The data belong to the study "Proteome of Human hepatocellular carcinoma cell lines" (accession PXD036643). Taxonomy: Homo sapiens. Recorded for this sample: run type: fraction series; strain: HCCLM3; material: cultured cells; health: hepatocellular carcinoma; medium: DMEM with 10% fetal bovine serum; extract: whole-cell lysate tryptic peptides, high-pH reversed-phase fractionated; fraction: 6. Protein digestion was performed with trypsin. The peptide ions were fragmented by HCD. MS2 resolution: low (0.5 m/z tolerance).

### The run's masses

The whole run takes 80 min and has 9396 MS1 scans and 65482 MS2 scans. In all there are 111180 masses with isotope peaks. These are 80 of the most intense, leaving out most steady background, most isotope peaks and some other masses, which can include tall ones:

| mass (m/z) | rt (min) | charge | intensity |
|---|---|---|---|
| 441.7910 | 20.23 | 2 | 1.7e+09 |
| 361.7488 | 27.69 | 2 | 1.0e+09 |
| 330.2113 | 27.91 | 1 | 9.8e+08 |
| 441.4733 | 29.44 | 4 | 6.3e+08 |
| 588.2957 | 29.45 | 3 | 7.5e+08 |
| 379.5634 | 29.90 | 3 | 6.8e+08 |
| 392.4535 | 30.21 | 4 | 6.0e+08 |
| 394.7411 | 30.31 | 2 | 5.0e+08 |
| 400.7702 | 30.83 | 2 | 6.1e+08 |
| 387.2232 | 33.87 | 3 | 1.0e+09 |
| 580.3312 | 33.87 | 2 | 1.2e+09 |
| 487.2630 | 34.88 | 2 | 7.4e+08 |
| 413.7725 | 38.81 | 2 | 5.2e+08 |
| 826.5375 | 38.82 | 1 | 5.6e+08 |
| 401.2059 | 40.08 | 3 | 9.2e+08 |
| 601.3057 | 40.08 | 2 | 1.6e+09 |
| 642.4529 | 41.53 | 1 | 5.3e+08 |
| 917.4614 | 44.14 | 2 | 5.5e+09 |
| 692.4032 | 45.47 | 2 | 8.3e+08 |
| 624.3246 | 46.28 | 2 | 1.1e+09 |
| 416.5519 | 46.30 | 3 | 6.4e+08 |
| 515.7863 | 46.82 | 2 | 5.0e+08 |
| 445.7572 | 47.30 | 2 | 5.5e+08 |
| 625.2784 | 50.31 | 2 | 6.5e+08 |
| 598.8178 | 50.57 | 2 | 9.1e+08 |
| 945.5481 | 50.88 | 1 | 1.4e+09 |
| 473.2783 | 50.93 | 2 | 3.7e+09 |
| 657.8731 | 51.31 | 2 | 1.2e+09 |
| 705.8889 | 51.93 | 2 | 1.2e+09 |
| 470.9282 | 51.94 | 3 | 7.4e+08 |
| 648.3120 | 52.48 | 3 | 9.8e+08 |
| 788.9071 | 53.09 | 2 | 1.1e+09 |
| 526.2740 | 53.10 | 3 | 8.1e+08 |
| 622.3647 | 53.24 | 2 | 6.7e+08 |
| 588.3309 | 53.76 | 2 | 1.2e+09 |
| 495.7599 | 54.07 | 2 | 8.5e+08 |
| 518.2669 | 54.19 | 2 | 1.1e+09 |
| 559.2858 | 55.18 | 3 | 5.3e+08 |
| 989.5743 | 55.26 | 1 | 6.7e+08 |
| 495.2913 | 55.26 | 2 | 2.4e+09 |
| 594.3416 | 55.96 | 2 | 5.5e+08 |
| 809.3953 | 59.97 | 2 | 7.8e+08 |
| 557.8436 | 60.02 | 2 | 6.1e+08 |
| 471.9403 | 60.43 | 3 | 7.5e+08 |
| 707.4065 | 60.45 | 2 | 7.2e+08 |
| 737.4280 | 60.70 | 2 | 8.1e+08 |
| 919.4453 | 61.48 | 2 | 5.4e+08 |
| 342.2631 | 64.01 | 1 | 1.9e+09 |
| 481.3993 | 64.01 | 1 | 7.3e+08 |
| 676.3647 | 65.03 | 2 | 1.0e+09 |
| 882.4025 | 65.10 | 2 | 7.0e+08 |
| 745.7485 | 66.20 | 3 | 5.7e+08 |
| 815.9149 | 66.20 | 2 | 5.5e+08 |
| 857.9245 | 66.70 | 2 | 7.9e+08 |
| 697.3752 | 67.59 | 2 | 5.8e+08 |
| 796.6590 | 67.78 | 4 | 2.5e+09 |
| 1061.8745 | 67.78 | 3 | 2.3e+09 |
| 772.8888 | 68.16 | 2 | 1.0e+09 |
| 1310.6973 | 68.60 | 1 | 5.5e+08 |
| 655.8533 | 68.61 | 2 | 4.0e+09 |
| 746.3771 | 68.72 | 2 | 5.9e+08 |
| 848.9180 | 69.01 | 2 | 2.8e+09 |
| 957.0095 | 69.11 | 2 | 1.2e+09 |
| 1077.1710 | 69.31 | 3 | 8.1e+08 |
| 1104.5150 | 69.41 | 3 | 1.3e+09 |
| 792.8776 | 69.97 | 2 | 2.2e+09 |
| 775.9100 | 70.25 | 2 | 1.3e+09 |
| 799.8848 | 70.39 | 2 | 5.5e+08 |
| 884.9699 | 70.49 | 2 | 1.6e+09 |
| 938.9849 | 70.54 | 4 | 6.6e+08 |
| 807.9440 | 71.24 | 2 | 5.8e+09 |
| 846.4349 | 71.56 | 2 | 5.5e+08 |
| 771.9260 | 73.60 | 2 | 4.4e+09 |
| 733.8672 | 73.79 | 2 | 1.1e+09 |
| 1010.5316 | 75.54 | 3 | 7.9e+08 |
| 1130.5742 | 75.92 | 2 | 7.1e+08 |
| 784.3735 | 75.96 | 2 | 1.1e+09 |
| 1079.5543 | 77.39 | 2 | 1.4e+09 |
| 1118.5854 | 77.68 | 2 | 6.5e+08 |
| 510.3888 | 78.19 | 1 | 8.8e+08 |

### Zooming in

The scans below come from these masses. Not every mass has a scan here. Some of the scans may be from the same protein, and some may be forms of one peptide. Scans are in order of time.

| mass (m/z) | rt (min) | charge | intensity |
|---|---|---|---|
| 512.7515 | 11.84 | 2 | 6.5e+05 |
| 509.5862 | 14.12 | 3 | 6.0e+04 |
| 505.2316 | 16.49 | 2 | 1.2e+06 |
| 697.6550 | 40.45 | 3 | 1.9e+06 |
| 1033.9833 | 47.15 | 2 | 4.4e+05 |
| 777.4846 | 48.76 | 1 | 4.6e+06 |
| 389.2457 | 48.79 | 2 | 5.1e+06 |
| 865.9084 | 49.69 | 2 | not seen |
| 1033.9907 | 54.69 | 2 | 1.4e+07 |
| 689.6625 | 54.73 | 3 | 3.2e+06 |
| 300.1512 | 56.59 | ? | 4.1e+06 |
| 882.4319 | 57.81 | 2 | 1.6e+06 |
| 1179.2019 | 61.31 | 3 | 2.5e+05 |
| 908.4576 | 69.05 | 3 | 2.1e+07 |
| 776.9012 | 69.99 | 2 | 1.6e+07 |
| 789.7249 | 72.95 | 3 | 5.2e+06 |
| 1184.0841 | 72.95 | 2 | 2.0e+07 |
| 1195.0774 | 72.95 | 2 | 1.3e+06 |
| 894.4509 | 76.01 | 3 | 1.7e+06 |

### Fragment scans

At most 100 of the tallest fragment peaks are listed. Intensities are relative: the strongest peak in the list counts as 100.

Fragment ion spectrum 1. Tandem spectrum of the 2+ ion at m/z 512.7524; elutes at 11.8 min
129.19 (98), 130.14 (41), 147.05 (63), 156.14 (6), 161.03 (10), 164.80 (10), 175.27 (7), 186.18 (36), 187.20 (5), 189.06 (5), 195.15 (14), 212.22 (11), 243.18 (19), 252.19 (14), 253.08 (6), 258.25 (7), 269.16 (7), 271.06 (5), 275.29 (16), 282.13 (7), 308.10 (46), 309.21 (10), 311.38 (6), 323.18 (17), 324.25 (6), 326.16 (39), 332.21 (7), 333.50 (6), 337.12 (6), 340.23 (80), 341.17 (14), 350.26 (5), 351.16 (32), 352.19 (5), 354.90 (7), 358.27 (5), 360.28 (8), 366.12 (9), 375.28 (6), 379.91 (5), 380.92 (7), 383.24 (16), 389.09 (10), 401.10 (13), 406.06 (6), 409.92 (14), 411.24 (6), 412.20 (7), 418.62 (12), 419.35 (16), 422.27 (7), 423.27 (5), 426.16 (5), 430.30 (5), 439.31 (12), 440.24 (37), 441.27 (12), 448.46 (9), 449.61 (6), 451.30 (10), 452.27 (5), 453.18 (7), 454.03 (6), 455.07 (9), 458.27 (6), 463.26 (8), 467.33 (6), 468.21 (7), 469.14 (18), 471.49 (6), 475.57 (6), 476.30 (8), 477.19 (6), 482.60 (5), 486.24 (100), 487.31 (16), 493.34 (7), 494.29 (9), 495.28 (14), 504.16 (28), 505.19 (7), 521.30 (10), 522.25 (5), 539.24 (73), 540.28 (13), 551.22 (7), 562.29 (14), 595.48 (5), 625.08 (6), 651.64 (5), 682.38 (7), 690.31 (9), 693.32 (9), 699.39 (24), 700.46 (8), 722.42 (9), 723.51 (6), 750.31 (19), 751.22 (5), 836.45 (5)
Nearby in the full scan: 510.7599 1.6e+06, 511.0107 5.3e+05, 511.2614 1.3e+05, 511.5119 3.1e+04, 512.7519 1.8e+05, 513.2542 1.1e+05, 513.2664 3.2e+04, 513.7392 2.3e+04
Assignment: GMHGGVPGGKQ (confident)
Matched peaks: y1 (147.05), a2 (161.03), b2 (189.06), y2 (275.29), b3-H2O (308.10), b3 (326.16), y3 (332.21), b4 (383.24), y4 (389.09), a5 (412.20), b5 (440.24), b5 13C (441.27), y5 (486.24), y5 13C (487.31), b6-H2O (521.30), b6 (539.24), b6 13C (540.28), y8-NH3 (682.38), b8 (693.32), y8 (699.39), y8 13C (700.46), b9 (750.31), b9 13C (751.22), y9 (836.45)

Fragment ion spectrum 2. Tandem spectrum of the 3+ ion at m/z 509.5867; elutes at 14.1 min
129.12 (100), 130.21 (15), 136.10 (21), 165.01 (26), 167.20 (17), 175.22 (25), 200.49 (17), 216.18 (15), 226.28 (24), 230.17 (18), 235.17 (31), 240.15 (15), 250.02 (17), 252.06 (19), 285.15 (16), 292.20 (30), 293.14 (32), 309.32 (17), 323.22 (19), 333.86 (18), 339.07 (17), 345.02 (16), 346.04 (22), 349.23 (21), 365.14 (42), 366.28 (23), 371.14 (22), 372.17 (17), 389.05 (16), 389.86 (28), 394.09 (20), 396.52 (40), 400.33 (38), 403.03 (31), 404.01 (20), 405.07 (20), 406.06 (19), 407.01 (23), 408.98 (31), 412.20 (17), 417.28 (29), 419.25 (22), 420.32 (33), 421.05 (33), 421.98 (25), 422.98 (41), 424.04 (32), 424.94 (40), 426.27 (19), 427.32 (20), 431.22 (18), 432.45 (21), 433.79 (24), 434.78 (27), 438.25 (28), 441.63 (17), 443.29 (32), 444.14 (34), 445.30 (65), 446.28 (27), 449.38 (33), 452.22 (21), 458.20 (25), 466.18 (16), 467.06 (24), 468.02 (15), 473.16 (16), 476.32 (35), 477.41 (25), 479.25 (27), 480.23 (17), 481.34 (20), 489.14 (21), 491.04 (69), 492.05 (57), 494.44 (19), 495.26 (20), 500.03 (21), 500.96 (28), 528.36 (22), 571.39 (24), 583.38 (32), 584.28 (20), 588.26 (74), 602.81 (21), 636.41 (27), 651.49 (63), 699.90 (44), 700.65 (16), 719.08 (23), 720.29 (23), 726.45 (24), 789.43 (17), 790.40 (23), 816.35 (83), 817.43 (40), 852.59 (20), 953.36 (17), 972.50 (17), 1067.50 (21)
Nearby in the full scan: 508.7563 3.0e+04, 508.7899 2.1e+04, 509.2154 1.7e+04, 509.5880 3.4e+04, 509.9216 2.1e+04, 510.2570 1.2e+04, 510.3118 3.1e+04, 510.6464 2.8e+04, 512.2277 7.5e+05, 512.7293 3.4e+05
Assignment: KPPHNHPMGMPGAR (confident)
Matched peaks: y1 (175.22), b2 (226.28), y3-H2O (285.15), b3 (323.22), y4 (400.33), y8^2 or b11^3 (408.98), y6 (588.26), y11^2 (602.81), y12^2 (651.49), y13^2 (699.90), y8 (816.35), y8 13C (817.43), y9 (953.36), y10 (1067.50)

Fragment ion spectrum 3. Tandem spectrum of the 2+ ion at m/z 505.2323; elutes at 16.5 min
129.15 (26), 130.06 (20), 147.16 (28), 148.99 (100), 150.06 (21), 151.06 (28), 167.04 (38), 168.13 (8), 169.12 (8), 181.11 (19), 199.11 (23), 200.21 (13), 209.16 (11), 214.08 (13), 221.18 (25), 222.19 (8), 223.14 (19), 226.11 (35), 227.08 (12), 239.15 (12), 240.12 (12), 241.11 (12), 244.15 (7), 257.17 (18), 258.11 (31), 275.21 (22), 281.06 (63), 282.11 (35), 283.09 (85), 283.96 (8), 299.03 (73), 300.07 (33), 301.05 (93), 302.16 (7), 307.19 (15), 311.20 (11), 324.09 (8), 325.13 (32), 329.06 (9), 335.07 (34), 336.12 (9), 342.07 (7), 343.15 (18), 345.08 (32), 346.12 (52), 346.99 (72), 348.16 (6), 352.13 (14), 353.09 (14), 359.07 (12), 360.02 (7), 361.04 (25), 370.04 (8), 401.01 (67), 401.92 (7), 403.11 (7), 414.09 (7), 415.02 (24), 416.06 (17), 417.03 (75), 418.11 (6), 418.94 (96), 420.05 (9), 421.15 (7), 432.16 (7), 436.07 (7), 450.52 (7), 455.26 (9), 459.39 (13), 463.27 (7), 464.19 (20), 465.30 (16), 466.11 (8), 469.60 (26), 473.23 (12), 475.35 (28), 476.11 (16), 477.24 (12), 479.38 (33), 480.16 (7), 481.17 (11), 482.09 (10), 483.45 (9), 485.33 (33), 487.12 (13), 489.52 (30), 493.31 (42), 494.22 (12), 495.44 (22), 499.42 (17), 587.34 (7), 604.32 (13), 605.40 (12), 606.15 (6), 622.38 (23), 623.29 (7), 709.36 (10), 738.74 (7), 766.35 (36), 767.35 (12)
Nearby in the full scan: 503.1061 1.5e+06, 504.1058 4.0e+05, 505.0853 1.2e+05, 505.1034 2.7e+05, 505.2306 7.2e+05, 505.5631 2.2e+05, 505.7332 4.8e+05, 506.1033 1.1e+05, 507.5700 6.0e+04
Assignment: ENGSEFAQK (confident)
Matched peaks: y1 (147.16), b2-H2O (226.11), b2 (244.15), y2-H2O (257.17), y2 (275.21), b3-H2O (283.09), b3 (301.05), y3 (346.12), b4-H2O (370.04), y4 (493.31), y4 13C (494.22), y5 (622.38), y5 13C (623.29), y6 (709.36), y7 (766.35), y7 13C (767.35)

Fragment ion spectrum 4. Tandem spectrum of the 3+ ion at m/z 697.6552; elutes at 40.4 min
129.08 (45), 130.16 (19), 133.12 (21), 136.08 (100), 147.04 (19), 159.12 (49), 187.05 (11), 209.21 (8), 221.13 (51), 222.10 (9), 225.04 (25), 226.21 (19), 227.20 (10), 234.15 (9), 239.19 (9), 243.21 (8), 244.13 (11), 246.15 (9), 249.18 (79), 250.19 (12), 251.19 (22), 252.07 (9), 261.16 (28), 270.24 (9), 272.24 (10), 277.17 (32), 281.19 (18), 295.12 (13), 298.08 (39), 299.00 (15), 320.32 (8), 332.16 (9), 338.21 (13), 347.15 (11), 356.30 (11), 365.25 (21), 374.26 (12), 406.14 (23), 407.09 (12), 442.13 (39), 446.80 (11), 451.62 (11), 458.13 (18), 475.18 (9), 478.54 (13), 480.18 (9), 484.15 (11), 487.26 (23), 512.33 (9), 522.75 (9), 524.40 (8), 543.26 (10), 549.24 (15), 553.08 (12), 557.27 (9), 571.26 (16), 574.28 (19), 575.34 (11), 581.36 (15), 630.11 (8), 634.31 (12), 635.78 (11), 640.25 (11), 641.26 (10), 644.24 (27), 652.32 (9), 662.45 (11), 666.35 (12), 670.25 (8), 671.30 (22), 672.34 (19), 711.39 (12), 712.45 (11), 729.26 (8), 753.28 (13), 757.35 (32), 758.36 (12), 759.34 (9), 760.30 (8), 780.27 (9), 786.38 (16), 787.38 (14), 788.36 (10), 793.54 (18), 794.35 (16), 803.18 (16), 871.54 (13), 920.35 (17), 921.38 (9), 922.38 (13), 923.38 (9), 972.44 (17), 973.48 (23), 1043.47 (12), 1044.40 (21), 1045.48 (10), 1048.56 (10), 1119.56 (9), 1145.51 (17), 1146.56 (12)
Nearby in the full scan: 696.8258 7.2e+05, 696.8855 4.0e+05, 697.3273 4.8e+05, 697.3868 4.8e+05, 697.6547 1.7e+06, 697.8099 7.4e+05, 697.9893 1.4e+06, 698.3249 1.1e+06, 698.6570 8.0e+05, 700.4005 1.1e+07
Assignment: SVC(cam)HC(cam)LYQATC(cam)HSLLNK (confident)
Matched peaks: y1-H2O (129.08), imm(Y) (136.08), y1 (147.04), a2 (159.12), b2 (187.05), y2-NH3 or y4^2 (244.13), y2 (261.16), b3 (347.15), y3 (374.26), b4 (484.15), y4 (487.26), y5-NH3 (557.27), y5 (574.28), b5 (644.24), y6 (711.39), b6 (757.35), b6 13C (758.36), y7 (871.54), b7 (920.35), b7 13C (921.38), y8 (972.44), y9 (1043.47)

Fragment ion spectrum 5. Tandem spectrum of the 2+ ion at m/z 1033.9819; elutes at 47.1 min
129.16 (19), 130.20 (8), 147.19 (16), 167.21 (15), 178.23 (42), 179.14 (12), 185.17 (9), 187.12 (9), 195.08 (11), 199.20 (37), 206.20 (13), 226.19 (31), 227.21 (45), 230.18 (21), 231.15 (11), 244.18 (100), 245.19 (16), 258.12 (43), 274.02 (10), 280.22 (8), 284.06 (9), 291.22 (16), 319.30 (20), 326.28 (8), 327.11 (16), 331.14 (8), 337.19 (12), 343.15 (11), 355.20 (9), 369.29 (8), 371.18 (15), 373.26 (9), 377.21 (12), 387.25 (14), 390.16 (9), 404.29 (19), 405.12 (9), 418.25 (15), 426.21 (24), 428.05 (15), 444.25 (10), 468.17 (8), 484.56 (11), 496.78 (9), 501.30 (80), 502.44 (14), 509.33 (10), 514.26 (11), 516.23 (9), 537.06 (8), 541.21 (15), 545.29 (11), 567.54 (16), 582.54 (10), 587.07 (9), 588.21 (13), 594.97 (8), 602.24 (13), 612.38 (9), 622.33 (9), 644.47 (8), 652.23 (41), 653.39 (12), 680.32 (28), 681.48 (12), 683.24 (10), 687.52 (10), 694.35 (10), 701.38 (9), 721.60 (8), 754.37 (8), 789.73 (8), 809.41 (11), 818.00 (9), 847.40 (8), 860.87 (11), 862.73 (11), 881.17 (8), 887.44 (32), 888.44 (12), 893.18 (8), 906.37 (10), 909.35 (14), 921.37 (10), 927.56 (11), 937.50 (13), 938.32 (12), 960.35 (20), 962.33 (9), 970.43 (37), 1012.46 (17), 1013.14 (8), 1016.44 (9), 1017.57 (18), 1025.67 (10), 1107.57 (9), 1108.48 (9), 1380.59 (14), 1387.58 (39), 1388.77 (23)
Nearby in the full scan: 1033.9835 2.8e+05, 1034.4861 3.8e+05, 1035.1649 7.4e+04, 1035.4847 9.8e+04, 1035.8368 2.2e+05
Assignment: LLVC(cam)GHPC(cam)IGLC(cam)GEPC(cam)PK (confident)
Matched peaks: y1-H2O (129.16), y1 (147.19), a2 (199.20), y2-H2O (226.19), b2 (227.21), y2 (244.18), b3 (326.28), y3-NH3 (387.25), y3 (404.29), b4-H2O (468.17), y4 (501.30), y4 13C (502.44), y9^2 (509.33), b6 (680.32), b6 13C (681.48), y6 (687.52), y7 (847.40), b8 (937.50), y8 (960.35), y9 (1017.57), b10 (1107.57), b12 (1380.59), y12 (1387.58), y12 13C (1388.77)

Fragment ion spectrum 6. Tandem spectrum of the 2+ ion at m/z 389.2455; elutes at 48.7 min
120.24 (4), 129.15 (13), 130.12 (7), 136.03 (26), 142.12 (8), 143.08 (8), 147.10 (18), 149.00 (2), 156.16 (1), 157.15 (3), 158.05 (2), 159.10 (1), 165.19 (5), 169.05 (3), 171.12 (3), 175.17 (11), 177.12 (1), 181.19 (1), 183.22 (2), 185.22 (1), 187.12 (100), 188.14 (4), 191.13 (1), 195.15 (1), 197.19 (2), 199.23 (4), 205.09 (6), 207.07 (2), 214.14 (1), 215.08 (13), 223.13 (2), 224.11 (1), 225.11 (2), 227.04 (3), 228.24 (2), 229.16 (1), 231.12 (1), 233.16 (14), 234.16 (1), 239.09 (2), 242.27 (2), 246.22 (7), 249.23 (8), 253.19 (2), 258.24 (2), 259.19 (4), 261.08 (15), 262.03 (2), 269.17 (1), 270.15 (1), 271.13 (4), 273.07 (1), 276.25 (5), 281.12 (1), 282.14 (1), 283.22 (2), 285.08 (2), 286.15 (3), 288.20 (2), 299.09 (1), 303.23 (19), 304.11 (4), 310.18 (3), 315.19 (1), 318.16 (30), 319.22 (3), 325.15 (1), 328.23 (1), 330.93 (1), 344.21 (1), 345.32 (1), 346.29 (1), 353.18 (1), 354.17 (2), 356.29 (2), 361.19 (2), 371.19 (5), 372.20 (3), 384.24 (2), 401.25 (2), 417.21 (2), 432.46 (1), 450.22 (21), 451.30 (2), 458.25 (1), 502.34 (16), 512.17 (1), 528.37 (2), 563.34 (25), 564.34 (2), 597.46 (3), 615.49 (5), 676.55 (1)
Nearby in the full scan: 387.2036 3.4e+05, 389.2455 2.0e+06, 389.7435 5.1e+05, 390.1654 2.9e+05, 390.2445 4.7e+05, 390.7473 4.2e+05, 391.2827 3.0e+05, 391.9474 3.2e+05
Assignment: TILFGVK (probable)
Matched peaks: y1-H2O (129.15), y1 (147.10), a2 (187.12), b2-H2O (197.19), b2 (215.08), y2 (246.22), y3-NH3 (286.15), y3 (303.23), b3-H2O (310.18), y4 (450.22), y4 13C (451.30), y5 (563.34), y5 13C (564.34)

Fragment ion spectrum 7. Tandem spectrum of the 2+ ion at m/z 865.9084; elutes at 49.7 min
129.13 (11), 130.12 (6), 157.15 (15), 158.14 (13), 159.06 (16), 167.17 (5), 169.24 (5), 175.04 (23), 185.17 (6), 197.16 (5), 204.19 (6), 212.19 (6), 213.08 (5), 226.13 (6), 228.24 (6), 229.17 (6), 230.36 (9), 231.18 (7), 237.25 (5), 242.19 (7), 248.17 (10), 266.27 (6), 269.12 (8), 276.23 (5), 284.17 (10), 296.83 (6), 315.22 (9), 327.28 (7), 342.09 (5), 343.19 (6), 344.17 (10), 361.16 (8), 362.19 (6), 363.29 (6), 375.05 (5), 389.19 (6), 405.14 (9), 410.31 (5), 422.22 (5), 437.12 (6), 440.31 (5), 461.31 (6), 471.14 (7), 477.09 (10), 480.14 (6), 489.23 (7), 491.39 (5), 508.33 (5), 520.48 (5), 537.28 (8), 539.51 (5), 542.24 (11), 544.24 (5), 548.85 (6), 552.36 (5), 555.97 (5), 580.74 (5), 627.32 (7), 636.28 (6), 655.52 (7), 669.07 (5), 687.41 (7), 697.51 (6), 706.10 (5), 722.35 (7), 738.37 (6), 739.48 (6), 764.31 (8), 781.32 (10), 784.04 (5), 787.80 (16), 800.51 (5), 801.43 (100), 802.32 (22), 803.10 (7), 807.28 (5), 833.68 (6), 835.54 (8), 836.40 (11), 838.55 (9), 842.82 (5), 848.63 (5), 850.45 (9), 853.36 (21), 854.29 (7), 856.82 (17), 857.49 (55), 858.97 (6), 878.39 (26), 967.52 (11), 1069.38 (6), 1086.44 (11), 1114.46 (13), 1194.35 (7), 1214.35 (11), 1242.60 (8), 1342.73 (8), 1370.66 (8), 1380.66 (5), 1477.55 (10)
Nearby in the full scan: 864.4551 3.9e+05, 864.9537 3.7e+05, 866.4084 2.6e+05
Assignment: RPPWSNDNFQQWR (confident)
Matched peaks: a1 (129.13), y1-H2O (157.15), imm(W) (159.06), y1 (175.04), a2 (226.13), b2-NH3 (237.25), y2-H2O (343.19), y2-NH3 (344.17), y2 (361.16), y3-H2O (471.14), y3 (489.23), b4 (537.28), b6 (738.37), y5 (764.31), y12^2 (787.80), b7-NH3 (836.40), b7 (853.36), b7 13C (854.29), parent-H2O^2 (856.82), y6 (878.39), b8 (967.52), a9 (1086.44), b9 (1114.46), b10 (1242.60), b11 (1370.66), y10 (1380.66), y11 (1477.55)

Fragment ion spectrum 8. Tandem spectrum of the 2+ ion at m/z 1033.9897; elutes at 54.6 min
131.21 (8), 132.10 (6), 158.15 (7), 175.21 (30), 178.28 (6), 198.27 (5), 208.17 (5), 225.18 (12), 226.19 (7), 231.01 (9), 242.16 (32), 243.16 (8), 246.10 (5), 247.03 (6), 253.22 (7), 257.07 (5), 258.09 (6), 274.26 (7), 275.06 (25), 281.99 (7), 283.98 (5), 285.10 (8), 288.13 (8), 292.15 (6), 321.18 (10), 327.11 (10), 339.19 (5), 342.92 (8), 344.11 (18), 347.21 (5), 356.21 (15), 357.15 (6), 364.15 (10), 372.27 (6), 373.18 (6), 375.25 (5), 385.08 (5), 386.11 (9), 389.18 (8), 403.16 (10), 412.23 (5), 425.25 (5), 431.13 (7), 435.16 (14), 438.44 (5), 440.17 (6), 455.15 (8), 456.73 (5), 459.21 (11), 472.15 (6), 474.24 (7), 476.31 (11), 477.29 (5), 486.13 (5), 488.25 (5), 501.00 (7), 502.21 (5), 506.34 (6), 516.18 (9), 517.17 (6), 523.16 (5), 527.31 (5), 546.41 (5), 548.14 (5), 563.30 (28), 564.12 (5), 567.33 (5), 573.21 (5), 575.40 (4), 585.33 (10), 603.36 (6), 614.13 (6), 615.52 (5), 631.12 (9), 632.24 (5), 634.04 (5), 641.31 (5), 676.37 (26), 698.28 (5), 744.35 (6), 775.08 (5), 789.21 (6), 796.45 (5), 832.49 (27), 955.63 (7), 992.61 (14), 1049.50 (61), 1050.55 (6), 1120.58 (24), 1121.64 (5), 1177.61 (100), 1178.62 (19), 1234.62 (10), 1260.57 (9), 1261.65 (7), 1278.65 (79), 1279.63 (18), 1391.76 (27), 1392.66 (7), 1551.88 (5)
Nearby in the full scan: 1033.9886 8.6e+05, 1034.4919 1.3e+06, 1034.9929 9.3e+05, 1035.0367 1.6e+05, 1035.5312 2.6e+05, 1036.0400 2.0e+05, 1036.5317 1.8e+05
Assignment: LQNC(cam)C(cam)LTGAGC(cam)GVLSSTLR (confident)
Matched peaks: y1-NH3 (158.15), y1 (175.21), b2-NH3 (225.18), b2 (242.16), y2 (288.13), b3-NH3 (339.19), b3 (356.21), y3-NH3 (372.27), y3 (389.18), y4-NH3 (459.21), y4 (476.31), a4 (488.25), b4 (516.18), y5 (563.30), y5 13C (564.12), y6 or b5 (676.37), b6 (789.21), y8 (832.49), y9 (992.61), y10 (1049.50), y10 13C (1050.55), y11 (1120.58), y11 13C (1121.64), y12 (1177.61), y12 13C (1178.62), y13-H2O (1260.57), y13 (1278.65), y13 13C (1279.63), y14 (1391.76), y14 13C (1392.66), y15 (1551.88)

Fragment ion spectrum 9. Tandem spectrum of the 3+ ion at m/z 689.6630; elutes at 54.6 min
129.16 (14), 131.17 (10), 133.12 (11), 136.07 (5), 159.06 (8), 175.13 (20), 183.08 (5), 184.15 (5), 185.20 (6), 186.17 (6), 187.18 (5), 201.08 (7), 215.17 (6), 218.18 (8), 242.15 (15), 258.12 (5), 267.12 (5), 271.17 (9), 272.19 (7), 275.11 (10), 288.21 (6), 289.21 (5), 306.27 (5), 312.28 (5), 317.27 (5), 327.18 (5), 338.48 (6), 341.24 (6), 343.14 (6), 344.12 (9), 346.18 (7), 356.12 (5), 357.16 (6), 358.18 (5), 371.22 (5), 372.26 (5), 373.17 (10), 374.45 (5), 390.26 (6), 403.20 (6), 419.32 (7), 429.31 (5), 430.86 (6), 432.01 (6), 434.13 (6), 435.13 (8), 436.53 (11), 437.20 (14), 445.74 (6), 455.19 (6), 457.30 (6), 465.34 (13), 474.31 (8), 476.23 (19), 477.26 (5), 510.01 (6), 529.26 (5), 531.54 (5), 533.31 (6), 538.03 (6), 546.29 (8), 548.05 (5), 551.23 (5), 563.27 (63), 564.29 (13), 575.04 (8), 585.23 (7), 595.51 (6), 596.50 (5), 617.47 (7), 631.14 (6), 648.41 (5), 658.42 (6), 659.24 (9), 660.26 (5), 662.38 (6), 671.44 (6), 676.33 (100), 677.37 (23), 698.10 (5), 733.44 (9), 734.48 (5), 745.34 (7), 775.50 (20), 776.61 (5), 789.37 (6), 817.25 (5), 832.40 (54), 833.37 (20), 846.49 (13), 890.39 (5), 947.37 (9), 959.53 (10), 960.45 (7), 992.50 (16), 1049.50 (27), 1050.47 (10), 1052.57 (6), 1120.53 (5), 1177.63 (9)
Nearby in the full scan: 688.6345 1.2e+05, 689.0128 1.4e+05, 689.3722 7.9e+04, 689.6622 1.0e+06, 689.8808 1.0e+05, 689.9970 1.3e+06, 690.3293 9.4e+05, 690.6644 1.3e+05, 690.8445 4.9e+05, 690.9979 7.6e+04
The same neutral mass as scan 8, at another charge and at about the same time. Shared peaks include that scan's y2, y4, y5, y8, y9, y10, y11 and y12.
Assignment: LQNC(cam)C(cam)LTGAGC(cam)GVLSSTLR (confident)
Matched peaks: y1 (175.13), b2 (242.15), y2-NH3 (271.17), y2 (288.21), b3 (356.12), y3-H2O (371.22), b8^2 (474.31), y4 (476.23), y4 13C (477.26), y5-NH3 (546.29), y5 (563.27), y5 13C (564.29), b5-NH3 (659.24), b5-NH3 13C (660.26), y6 (676.33), y6 13C (677.37), y7 (775.50), y7 13C (776.61), b6 (789.37), y8 (832.40), y8 13C (833.37), b8 (947.37), y9 (992.50), y10 (1049.50), y10 13C (1050.47), y11 (1120.53), y12 (1177.63)

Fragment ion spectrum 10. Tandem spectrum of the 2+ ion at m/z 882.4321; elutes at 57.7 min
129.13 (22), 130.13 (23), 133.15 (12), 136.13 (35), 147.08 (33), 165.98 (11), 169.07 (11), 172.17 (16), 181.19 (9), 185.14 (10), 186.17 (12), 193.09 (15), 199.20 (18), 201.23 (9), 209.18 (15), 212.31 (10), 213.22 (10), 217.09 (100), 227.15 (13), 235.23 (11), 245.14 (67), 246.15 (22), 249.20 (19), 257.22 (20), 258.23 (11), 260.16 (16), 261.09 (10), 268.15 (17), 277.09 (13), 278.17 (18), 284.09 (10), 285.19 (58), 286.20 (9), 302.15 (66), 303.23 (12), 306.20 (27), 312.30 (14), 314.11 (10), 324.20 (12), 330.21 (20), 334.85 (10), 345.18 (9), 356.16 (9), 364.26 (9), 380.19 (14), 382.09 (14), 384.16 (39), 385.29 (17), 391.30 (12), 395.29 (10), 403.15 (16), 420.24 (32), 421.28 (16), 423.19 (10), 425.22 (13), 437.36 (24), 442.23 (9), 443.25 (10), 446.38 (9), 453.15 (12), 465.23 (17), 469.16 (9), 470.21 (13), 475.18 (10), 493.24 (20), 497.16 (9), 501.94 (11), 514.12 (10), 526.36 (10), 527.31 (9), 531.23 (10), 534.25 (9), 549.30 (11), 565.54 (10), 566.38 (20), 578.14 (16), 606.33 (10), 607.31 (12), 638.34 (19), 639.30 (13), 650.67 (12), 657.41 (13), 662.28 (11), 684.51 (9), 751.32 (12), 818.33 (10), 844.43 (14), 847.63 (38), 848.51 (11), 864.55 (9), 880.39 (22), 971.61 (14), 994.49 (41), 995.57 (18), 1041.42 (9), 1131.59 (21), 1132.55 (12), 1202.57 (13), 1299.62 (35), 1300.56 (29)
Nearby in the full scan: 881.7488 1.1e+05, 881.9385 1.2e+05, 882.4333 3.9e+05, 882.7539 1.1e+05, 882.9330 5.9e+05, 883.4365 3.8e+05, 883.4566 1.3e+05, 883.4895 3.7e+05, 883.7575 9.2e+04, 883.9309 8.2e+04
Assignment: MLGYPAHFGQLEC(cam)LK (confident)
Matched peaks: y1-H2O (129.13), y1-NH3 (130.13), imm(Y) (136.13), y1 (147.08), a2 (217.09), b2-H2O (227.15), b2 (245.14), y2 (260.16), b3-H2O (284.09), b3 (302.15), y3 (420.24), b4 (465.23), y4-H2O (531.23), a5 (534.25), y4 (549.30), y9^2 (566.38), y5 (662.28), y7 (847.63), y7 13C (848.51), y8 (994.49), y8 13C (995.57), y9 (1131.59), y9 13C (1132.55), y10 (1202.57), y11 (1299.62), y11 13C (1300.56)

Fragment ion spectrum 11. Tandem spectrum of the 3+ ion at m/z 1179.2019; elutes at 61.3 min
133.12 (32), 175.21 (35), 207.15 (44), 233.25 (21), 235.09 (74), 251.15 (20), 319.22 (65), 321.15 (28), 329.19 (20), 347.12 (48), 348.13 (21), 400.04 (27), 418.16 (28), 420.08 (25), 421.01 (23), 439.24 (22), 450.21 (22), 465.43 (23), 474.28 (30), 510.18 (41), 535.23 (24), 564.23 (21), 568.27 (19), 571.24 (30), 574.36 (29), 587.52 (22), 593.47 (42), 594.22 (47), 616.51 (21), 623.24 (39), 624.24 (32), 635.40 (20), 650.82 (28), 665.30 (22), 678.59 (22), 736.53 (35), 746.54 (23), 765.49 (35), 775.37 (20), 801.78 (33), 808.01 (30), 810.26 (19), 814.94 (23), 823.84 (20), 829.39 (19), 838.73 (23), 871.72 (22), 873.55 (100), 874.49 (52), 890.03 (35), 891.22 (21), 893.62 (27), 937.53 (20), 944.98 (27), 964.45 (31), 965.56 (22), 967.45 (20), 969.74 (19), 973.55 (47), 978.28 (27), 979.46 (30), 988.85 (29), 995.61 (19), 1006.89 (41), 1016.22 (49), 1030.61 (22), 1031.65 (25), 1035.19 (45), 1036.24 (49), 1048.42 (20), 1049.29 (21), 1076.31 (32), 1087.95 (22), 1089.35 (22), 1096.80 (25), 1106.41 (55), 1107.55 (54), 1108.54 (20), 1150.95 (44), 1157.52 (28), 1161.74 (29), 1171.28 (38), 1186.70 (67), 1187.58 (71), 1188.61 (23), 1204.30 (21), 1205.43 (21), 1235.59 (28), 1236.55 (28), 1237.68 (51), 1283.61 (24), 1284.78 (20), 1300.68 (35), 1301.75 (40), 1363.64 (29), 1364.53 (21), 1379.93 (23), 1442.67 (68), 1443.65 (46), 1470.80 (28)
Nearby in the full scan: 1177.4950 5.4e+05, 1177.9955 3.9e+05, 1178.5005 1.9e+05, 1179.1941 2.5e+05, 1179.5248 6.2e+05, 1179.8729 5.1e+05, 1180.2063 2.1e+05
Assignment: C(cam)WAPHPADRPSFSHLEGLLQ(deam)EAGPSEAC(cam)C(cam)VR (likely); C(cam)WAPHPADRPSFSHLEGLLQEAGPSEAC(cam)C(cam)VR via the M+1 peak (unlikely)
Matched peaks, taking the likeliest candidate: a1 (133.12), y1 (175.21), a2 (319.22), b2 (347.12), b3-H2O (400.04), b3 (418.16), b15^3 (587.52), y4 (594.22), y5 (665.30), b14^2 (823.84), b16^2 (944.98), b17^2 (973.55), y8 (978.28), y9 or b28^3 (1035.19), y10-NH3 (1089.35), y10 (1106.41), b20^2 (1150.95), y11 (1235.59), y11 13C (1236.55), y26^2 (1442.67)

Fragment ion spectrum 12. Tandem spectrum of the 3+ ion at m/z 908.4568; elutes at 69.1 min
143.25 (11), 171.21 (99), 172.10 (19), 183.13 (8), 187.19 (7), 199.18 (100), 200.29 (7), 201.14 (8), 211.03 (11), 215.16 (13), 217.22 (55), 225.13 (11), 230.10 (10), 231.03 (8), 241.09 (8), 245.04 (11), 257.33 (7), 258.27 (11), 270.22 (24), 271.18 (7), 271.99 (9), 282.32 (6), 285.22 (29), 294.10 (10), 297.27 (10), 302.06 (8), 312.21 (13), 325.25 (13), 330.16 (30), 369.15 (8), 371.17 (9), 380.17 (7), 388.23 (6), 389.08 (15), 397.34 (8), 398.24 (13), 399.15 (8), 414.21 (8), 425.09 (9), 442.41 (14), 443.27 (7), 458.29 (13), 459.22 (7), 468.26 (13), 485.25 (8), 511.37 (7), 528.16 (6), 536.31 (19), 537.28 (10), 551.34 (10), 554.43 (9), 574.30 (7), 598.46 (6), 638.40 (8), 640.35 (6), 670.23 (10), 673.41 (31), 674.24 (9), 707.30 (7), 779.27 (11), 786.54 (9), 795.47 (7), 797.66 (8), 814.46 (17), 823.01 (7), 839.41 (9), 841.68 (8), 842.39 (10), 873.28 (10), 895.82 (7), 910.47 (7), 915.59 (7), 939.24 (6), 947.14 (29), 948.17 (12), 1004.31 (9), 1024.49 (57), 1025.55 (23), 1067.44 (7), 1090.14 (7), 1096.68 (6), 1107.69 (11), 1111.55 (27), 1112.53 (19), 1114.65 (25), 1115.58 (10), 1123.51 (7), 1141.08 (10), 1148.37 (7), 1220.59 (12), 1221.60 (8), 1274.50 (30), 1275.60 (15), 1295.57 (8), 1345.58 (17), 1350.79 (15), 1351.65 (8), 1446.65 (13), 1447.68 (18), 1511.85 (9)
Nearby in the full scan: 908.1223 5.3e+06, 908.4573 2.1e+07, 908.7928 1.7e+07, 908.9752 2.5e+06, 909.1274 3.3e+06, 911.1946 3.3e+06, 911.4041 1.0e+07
Assignment: VVMITGDNPLTAC(cam)HVAQELHFIEK via the M+1 peak (possible); VVMITGDN(deam)PLTAC(cam)HVAQELHFIEK (unlikely); VVMITGDNPLTAC(cam)HVAQ(deam)ELHFIEK (unlikely)
Matched peaks, taking the likeliest candidate: a2 (171.21), b2 (199.18), b3-H2O (312.21), b3 (330.16), y7^2 (458.29), y13^3 (528.16), y4 (536.31), y5 (673.41), y5 13C (674.24), y6 (786.54), y22^3 or y14^2 (842.39), b9-NH3 (910.47), y7 (915.59), y16^2 (947.14), y17^2 (1004.31), y19^2 (1090.14), y9-H2O (1096.68), y9 (1114.65), y9 13C (1115.58), y11 (1350.79), y11 13C (1351.65)

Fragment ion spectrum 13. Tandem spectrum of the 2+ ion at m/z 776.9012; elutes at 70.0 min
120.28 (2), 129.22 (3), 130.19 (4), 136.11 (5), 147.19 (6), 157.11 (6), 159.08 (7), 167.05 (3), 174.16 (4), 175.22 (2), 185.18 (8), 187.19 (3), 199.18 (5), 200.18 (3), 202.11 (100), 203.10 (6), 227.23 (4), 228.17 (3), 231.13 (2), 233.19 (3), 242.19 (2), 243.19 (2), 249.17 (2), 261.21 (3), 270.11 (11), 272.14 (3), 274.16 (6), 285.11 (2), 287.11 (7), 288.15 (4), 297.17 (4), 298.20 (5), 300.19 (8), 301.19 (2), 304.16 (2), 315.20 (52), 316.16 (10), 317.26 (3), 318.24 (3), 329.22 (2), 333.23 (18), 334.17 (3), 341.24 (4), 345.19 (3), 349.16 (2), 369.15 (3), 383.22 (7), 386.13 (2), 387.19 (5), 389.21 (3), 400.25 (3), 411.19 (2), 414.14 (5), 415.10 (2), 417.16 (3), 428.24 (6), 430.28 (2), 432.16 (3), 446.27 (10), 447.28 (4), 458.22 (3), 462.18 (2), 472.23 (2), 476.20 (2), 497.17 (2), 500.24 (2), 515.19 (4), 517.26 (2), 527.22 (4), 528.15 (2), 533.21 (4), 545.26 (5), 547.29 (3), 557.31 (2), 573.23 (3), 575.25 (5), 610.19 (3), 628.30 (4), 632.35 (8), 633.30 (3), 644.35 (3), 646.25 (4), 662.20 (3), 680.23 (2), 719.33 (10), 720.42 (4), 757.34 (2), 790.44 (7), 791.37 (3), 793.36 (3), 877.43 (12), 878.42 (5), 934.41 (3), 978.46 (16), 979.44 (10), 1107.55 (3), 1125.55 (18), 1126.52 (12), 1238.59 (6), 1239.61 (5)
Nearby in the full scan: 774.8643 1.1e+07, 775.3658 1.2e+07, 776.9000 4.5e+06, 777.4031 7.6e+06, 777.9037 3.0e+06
Assignment: SNLLFTSASGELWK (confident)
Matched peaks: y1 (147.19), imm(W) (159.08), a2 (174.16), b2 (202.11), a3 (287.11), b3-H2O (297.17), b3-NH3 (298.20), b3 (315.20), y2 (333.23), a4 (400.25), b4-NH3 (411.19), y3 (446.27), y3 13C (447.28), a5 (547.29), y5 (632.35), y5 13C (633.30), y6 (719.33), y6 13C (720.42), y7 (790.44), y7 13C (791.37), y8 (877.43), y8 13C (878.42), y9 or b10 (978.46), y10 (1125.55), y10 13C (1126.52), y11 (1238.59), y11 13C (1239.61)

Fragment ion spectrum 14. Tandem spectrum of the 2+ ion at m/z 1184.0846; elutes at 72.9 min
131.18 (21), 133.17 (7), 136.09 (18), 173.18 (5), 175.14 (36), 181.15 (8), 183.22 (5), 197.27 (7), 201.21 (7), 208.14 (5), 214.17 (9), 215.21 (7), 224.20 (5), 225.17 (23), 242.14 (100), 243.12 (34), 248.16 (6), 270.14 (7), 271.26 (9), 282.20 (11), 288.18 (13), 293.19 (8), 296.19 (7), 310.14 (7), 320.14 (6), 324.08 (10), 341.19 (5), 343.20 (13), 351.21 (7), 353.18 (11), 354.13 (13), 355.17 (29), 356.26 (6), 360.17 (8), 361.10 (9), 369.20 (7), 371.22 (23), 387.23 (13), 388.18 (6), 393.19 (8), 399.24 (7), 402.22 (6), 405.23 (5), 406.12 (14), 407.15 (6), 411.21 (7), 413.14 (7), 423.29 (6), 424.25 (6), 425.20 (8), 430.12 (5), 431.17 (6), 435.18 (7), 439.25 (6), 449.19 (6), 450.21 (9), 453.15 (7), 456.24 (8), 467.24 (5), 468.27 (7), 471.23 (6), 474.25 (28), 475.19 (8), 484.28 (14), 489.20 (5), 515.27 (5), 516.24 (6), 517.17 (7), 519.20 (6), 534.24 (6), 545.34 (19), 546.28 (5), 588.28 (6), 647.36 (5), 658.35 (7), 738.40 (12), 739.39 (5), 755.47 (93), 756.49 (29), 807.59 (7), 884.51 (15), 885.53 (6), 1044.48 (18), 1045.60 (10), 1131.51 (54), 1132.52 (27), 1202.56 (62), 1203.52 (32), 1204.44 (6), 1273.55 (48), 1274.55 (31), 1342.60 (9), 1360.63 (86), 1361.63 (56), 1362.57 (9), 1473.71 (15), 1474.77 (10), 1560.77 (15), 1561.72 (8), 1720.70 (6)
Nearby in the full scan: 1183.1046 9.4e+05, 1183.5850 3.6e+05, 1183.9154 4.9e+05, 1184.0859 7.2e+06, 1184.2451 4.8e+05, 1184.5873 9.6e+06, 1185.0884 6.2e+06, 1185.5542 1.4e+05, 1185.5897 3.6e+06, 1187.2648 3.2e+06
Assignment: LQLEYC(cam)SLSAASC(cam)EPLASVLR (confident)
Matched peaks: imm(Y) (136.09), y1 (175.14), a2 (214.17), b2-H2O (224.20), b2-NH3 (225.17), b2 (242.14), y2-H2O (270.14), y2 (288.18), b3 (355.17), b3 13C (356.26), y3-H2O (369.20), y3 (387.23), a4 or y4-H2O (456.24), b4-NH3 (467.24), y4 (474.25), y4 13C (475.19), b4 (484.28), y5 (545.34), y5 13C (546.28), b5 (647.36), y6 (658.35), y7-NH3 (738.40), y7-NH3 13C (739.39), y7 (755.47), y7 13C (756.49), y8 (884.51), y8 13C (885.53), y9 (1044.48), y9 13C (1045.60), y10 (1131.51), y10 13C (1132.52), y11 (1202.56), y11 13C (1203.52), y12 (1273.55), y12 13C (1274.55), y13-H2O (1342.60), y13 (1360.63), y13 13C (1361.63), y14 (1473.71), y14 13C (1474.77), y15 (1560.77), y15 13C (1561.72), y16 (1720.70)

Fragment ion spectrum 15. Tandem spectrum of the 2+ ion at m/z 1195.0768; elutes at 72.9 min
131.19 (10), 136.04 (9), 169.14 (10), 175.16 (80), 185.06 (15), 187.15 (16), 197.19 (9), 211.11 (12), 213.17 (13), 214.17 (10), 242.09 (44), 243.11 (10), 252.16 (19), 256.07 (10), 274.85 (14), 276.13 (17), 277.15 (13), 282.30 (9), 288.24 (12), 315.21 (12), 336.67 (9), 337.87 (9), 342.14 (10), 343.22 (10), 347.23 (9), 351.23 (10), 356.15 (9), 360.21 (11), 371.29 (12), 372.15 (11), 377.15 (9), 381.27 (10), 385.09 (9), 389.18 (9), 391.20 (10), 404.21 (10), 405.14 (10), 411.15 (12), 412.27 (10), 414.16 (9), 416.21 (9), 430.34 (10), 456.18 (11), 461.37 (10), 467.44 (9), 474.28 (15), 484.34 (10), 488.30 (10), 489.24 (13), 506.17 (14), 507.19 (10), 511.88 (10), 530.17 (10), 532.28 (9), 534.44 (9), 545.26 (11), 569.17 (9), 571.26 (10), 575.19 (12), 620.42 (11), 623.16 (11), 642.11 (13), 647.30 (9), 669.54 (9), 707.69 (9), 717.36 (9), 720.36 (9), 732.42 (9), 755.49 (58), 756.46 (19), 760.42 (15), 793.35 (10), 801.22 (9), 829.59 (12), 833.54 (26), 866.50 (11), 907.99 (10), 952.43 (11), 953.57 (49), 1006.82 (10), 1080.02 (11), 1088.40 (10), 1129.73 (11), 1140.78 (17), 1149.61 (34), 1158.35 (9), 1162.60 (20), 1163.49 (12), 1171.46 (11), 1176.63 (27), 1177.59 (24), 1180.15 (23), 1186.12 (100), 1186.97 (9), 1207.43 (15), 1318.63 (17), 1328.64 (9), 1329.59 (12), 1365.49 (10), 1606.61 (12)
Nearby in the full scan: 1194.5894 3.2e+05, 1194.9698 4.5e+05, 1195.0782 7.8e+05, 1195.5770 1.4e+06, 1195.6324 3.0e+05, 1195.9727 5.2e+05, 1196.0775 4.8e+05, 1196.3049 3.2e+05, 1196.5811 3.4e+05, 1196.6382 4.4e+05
Assignment: none found

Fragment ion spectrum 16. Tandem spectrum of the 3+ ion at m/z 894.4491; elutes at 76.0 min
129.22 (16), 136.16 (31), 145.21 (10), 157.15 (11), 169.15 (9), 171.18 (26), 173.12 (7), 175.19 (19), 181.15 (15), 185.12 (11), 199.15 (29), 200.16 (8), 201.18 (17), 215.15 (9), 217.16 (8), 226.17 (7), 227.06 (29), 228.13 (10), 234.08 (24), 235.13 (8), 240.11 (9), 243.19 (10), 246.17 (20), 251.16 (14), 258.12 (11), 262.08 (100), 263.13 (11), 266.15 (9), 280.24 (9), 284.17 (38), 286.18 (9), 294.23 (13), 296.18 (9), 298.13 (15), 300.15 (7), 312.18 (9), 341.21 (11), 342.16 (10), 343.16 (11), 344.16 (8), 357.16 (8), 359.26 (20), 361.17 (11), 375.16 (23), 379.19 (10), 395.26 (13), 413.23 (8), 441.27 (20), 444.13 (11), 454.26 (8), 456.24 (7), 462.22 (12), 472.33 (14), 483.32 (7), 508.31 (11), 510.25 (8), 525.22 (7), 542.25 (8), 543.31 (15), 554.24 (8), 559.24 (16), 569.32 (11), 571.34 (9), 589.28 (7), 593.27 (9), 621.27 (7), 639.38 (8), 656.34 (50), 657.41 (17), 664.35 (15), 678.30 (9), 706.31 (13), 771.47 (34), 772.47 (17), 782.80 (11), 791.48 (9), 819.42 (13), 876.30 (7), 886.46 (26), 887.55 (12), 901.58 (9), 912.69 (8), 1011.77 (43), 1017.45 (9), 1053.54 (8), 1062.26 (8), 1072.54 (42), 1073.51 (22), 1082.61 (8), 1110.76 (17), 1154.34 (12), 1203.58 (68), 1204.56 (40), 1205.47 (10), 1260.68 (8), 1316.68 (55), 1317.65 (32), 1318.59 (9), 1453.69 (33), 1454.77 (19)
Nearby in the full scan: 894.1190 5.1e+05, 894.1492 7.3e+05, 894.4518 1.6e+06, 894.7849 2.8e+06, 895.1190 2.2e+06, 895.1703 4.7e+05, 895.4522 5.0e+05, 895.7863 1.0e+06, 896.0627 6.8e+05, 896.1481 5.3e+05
Assignment: TC(cam)LSPTPTLEQHLMWDDIAILAR (confident)
Matched peaks: y1 (175.19), a2 (234.08), y2 (246.17), b2 (262.08), y3-H2O (341.21), b3-H2O (357.16), y3 (359.26), b3 (375.16), y4-H2O (454.26), b4 (462.22), y4 (472.33), y5 (543.31), b5 (559.24), y6-NH3 (639.38), y6 (656.34), y6 13C (657.41), y7 (771.47), y7 13C (772.47), y13^2 (791.48), y8 (886.46), y8 13C (887.55), y15^2 (912.69), y17^2 (1011.77), y18^2 (1062.26), y9 (1072.54), y9 13C (1073.51), y19^2 (1110.76), y20^2 (1154.34), y10 (1203.58), y10 13C (1204.56), y11 (1316.68), y11 13C (1317.65), y12 (1453.69), y12 13C (1454.77)

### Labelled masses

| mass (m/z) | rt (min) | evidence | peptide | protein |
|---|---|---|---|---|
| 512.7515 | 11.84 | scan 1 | GMHGGVPGGKQ | LACRT |
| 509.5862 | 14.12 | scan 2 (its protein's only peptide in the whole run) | KPPHNHPMGMPGAR | TNK1 (rests on one peptide) |
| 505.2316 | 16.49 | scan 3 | ENGSEFAQK | LACRT |
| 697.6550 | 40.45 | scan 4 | SVC(cam)HC(cam)LYQATC(cam)HSLLNK | NF1 |
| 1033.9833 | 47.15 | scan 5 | LLVC(cam)GHPC(cam)IGLC(cam)GEPC(cam)PK | ZNFX1 |
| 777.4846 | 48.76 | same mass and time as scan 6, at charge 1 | TILFGVK | ATP13A1 |
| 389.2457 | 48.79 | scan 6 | TILFGVK | ATP13A1 |
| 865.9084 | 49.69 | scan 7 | RPPWSNDNFQQWR | ZNFX1 |
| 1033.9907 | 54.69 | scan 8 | LQNC(cam)C(cam)LTGAGC(cam)GVLSSTLR | RNH1 |
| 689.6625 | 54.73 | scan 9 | LQNC(cam)C(cam)LTGAGC(cam)GVLSSTLR | RNH1 |
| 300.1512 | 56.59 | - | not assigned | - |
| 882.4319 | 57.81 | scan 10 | MLGYPAHFGQLEC(cam)LK | AP1G1 |
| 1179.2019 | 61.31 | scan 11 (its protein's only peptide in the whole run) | C(cam)WAPHPADRPSFSHLEGLLQ(deam)EAGPSEAC(cam)C(cam)VR (uncertain) | TNK1 (rests on one peptide) |
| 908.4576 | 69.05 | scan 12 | VVMITGDNPLTAC(cam)HVAQELHFIEK via the M+1 peak (modification uncertain) | ATP13A1 |
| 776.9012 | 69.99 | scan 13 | SNLLFTSASGELWK | CASTOR2 |
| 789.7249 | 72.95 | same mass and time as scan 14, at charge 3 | LQLEYC(cam)SLSAASC(cam)EPLASVLR | RNH1 |
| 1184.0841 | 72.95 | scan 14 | LQLEYC(cam)SLSAASC(cam)EPLASVLR | RNH1 |
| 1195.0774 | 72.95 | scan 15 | not assigned | - |
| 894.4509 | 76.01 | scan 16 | TC(cam)LSPTPTLEQHLMWDDIAILAR | NF1 |

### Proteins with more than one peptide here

- Scans 1 and 3: 2 peptides of Extracellular glycoprotein lacritin (LACRT, Q9GZZ8). These scans cover residues 105-115 and 118-126 of its 138 residues.
- Scans 2 and 11: 2 peptides of Non-receptor tyrosine-protein kinase TNK1 (TNK1, Q13470). These scans cover residues 359-389 and 563-576 of its 666 residues.
- Scans 4 and 16: 2 peptides of Neurofibromin (NF1, P21359). These scans cover residues 1363-1379 and 2061-2083 of its 2839 residues.
- Scans 5 and 7: 2 peptides of NFX1-type zinc finger-containing protein 1 (ZNFX1, Q9P2E3). These scans cover residues 116-128 and 1543-1560 of its 1918 residues.
- Scans 6 and 12: 2 peptides of Endoplasmic reticulum transmembrane helix translocase (ATP13A1, Q9HD20). These scans cover residues 429-435 and 743-766 of its 1204 residues.
- Scans 8, 9 and 14: 2 peptides of Ribonuclease inhibitor (RNH1, P13489). These scans cover residues 92-110 and 147-167 of its 461 residues.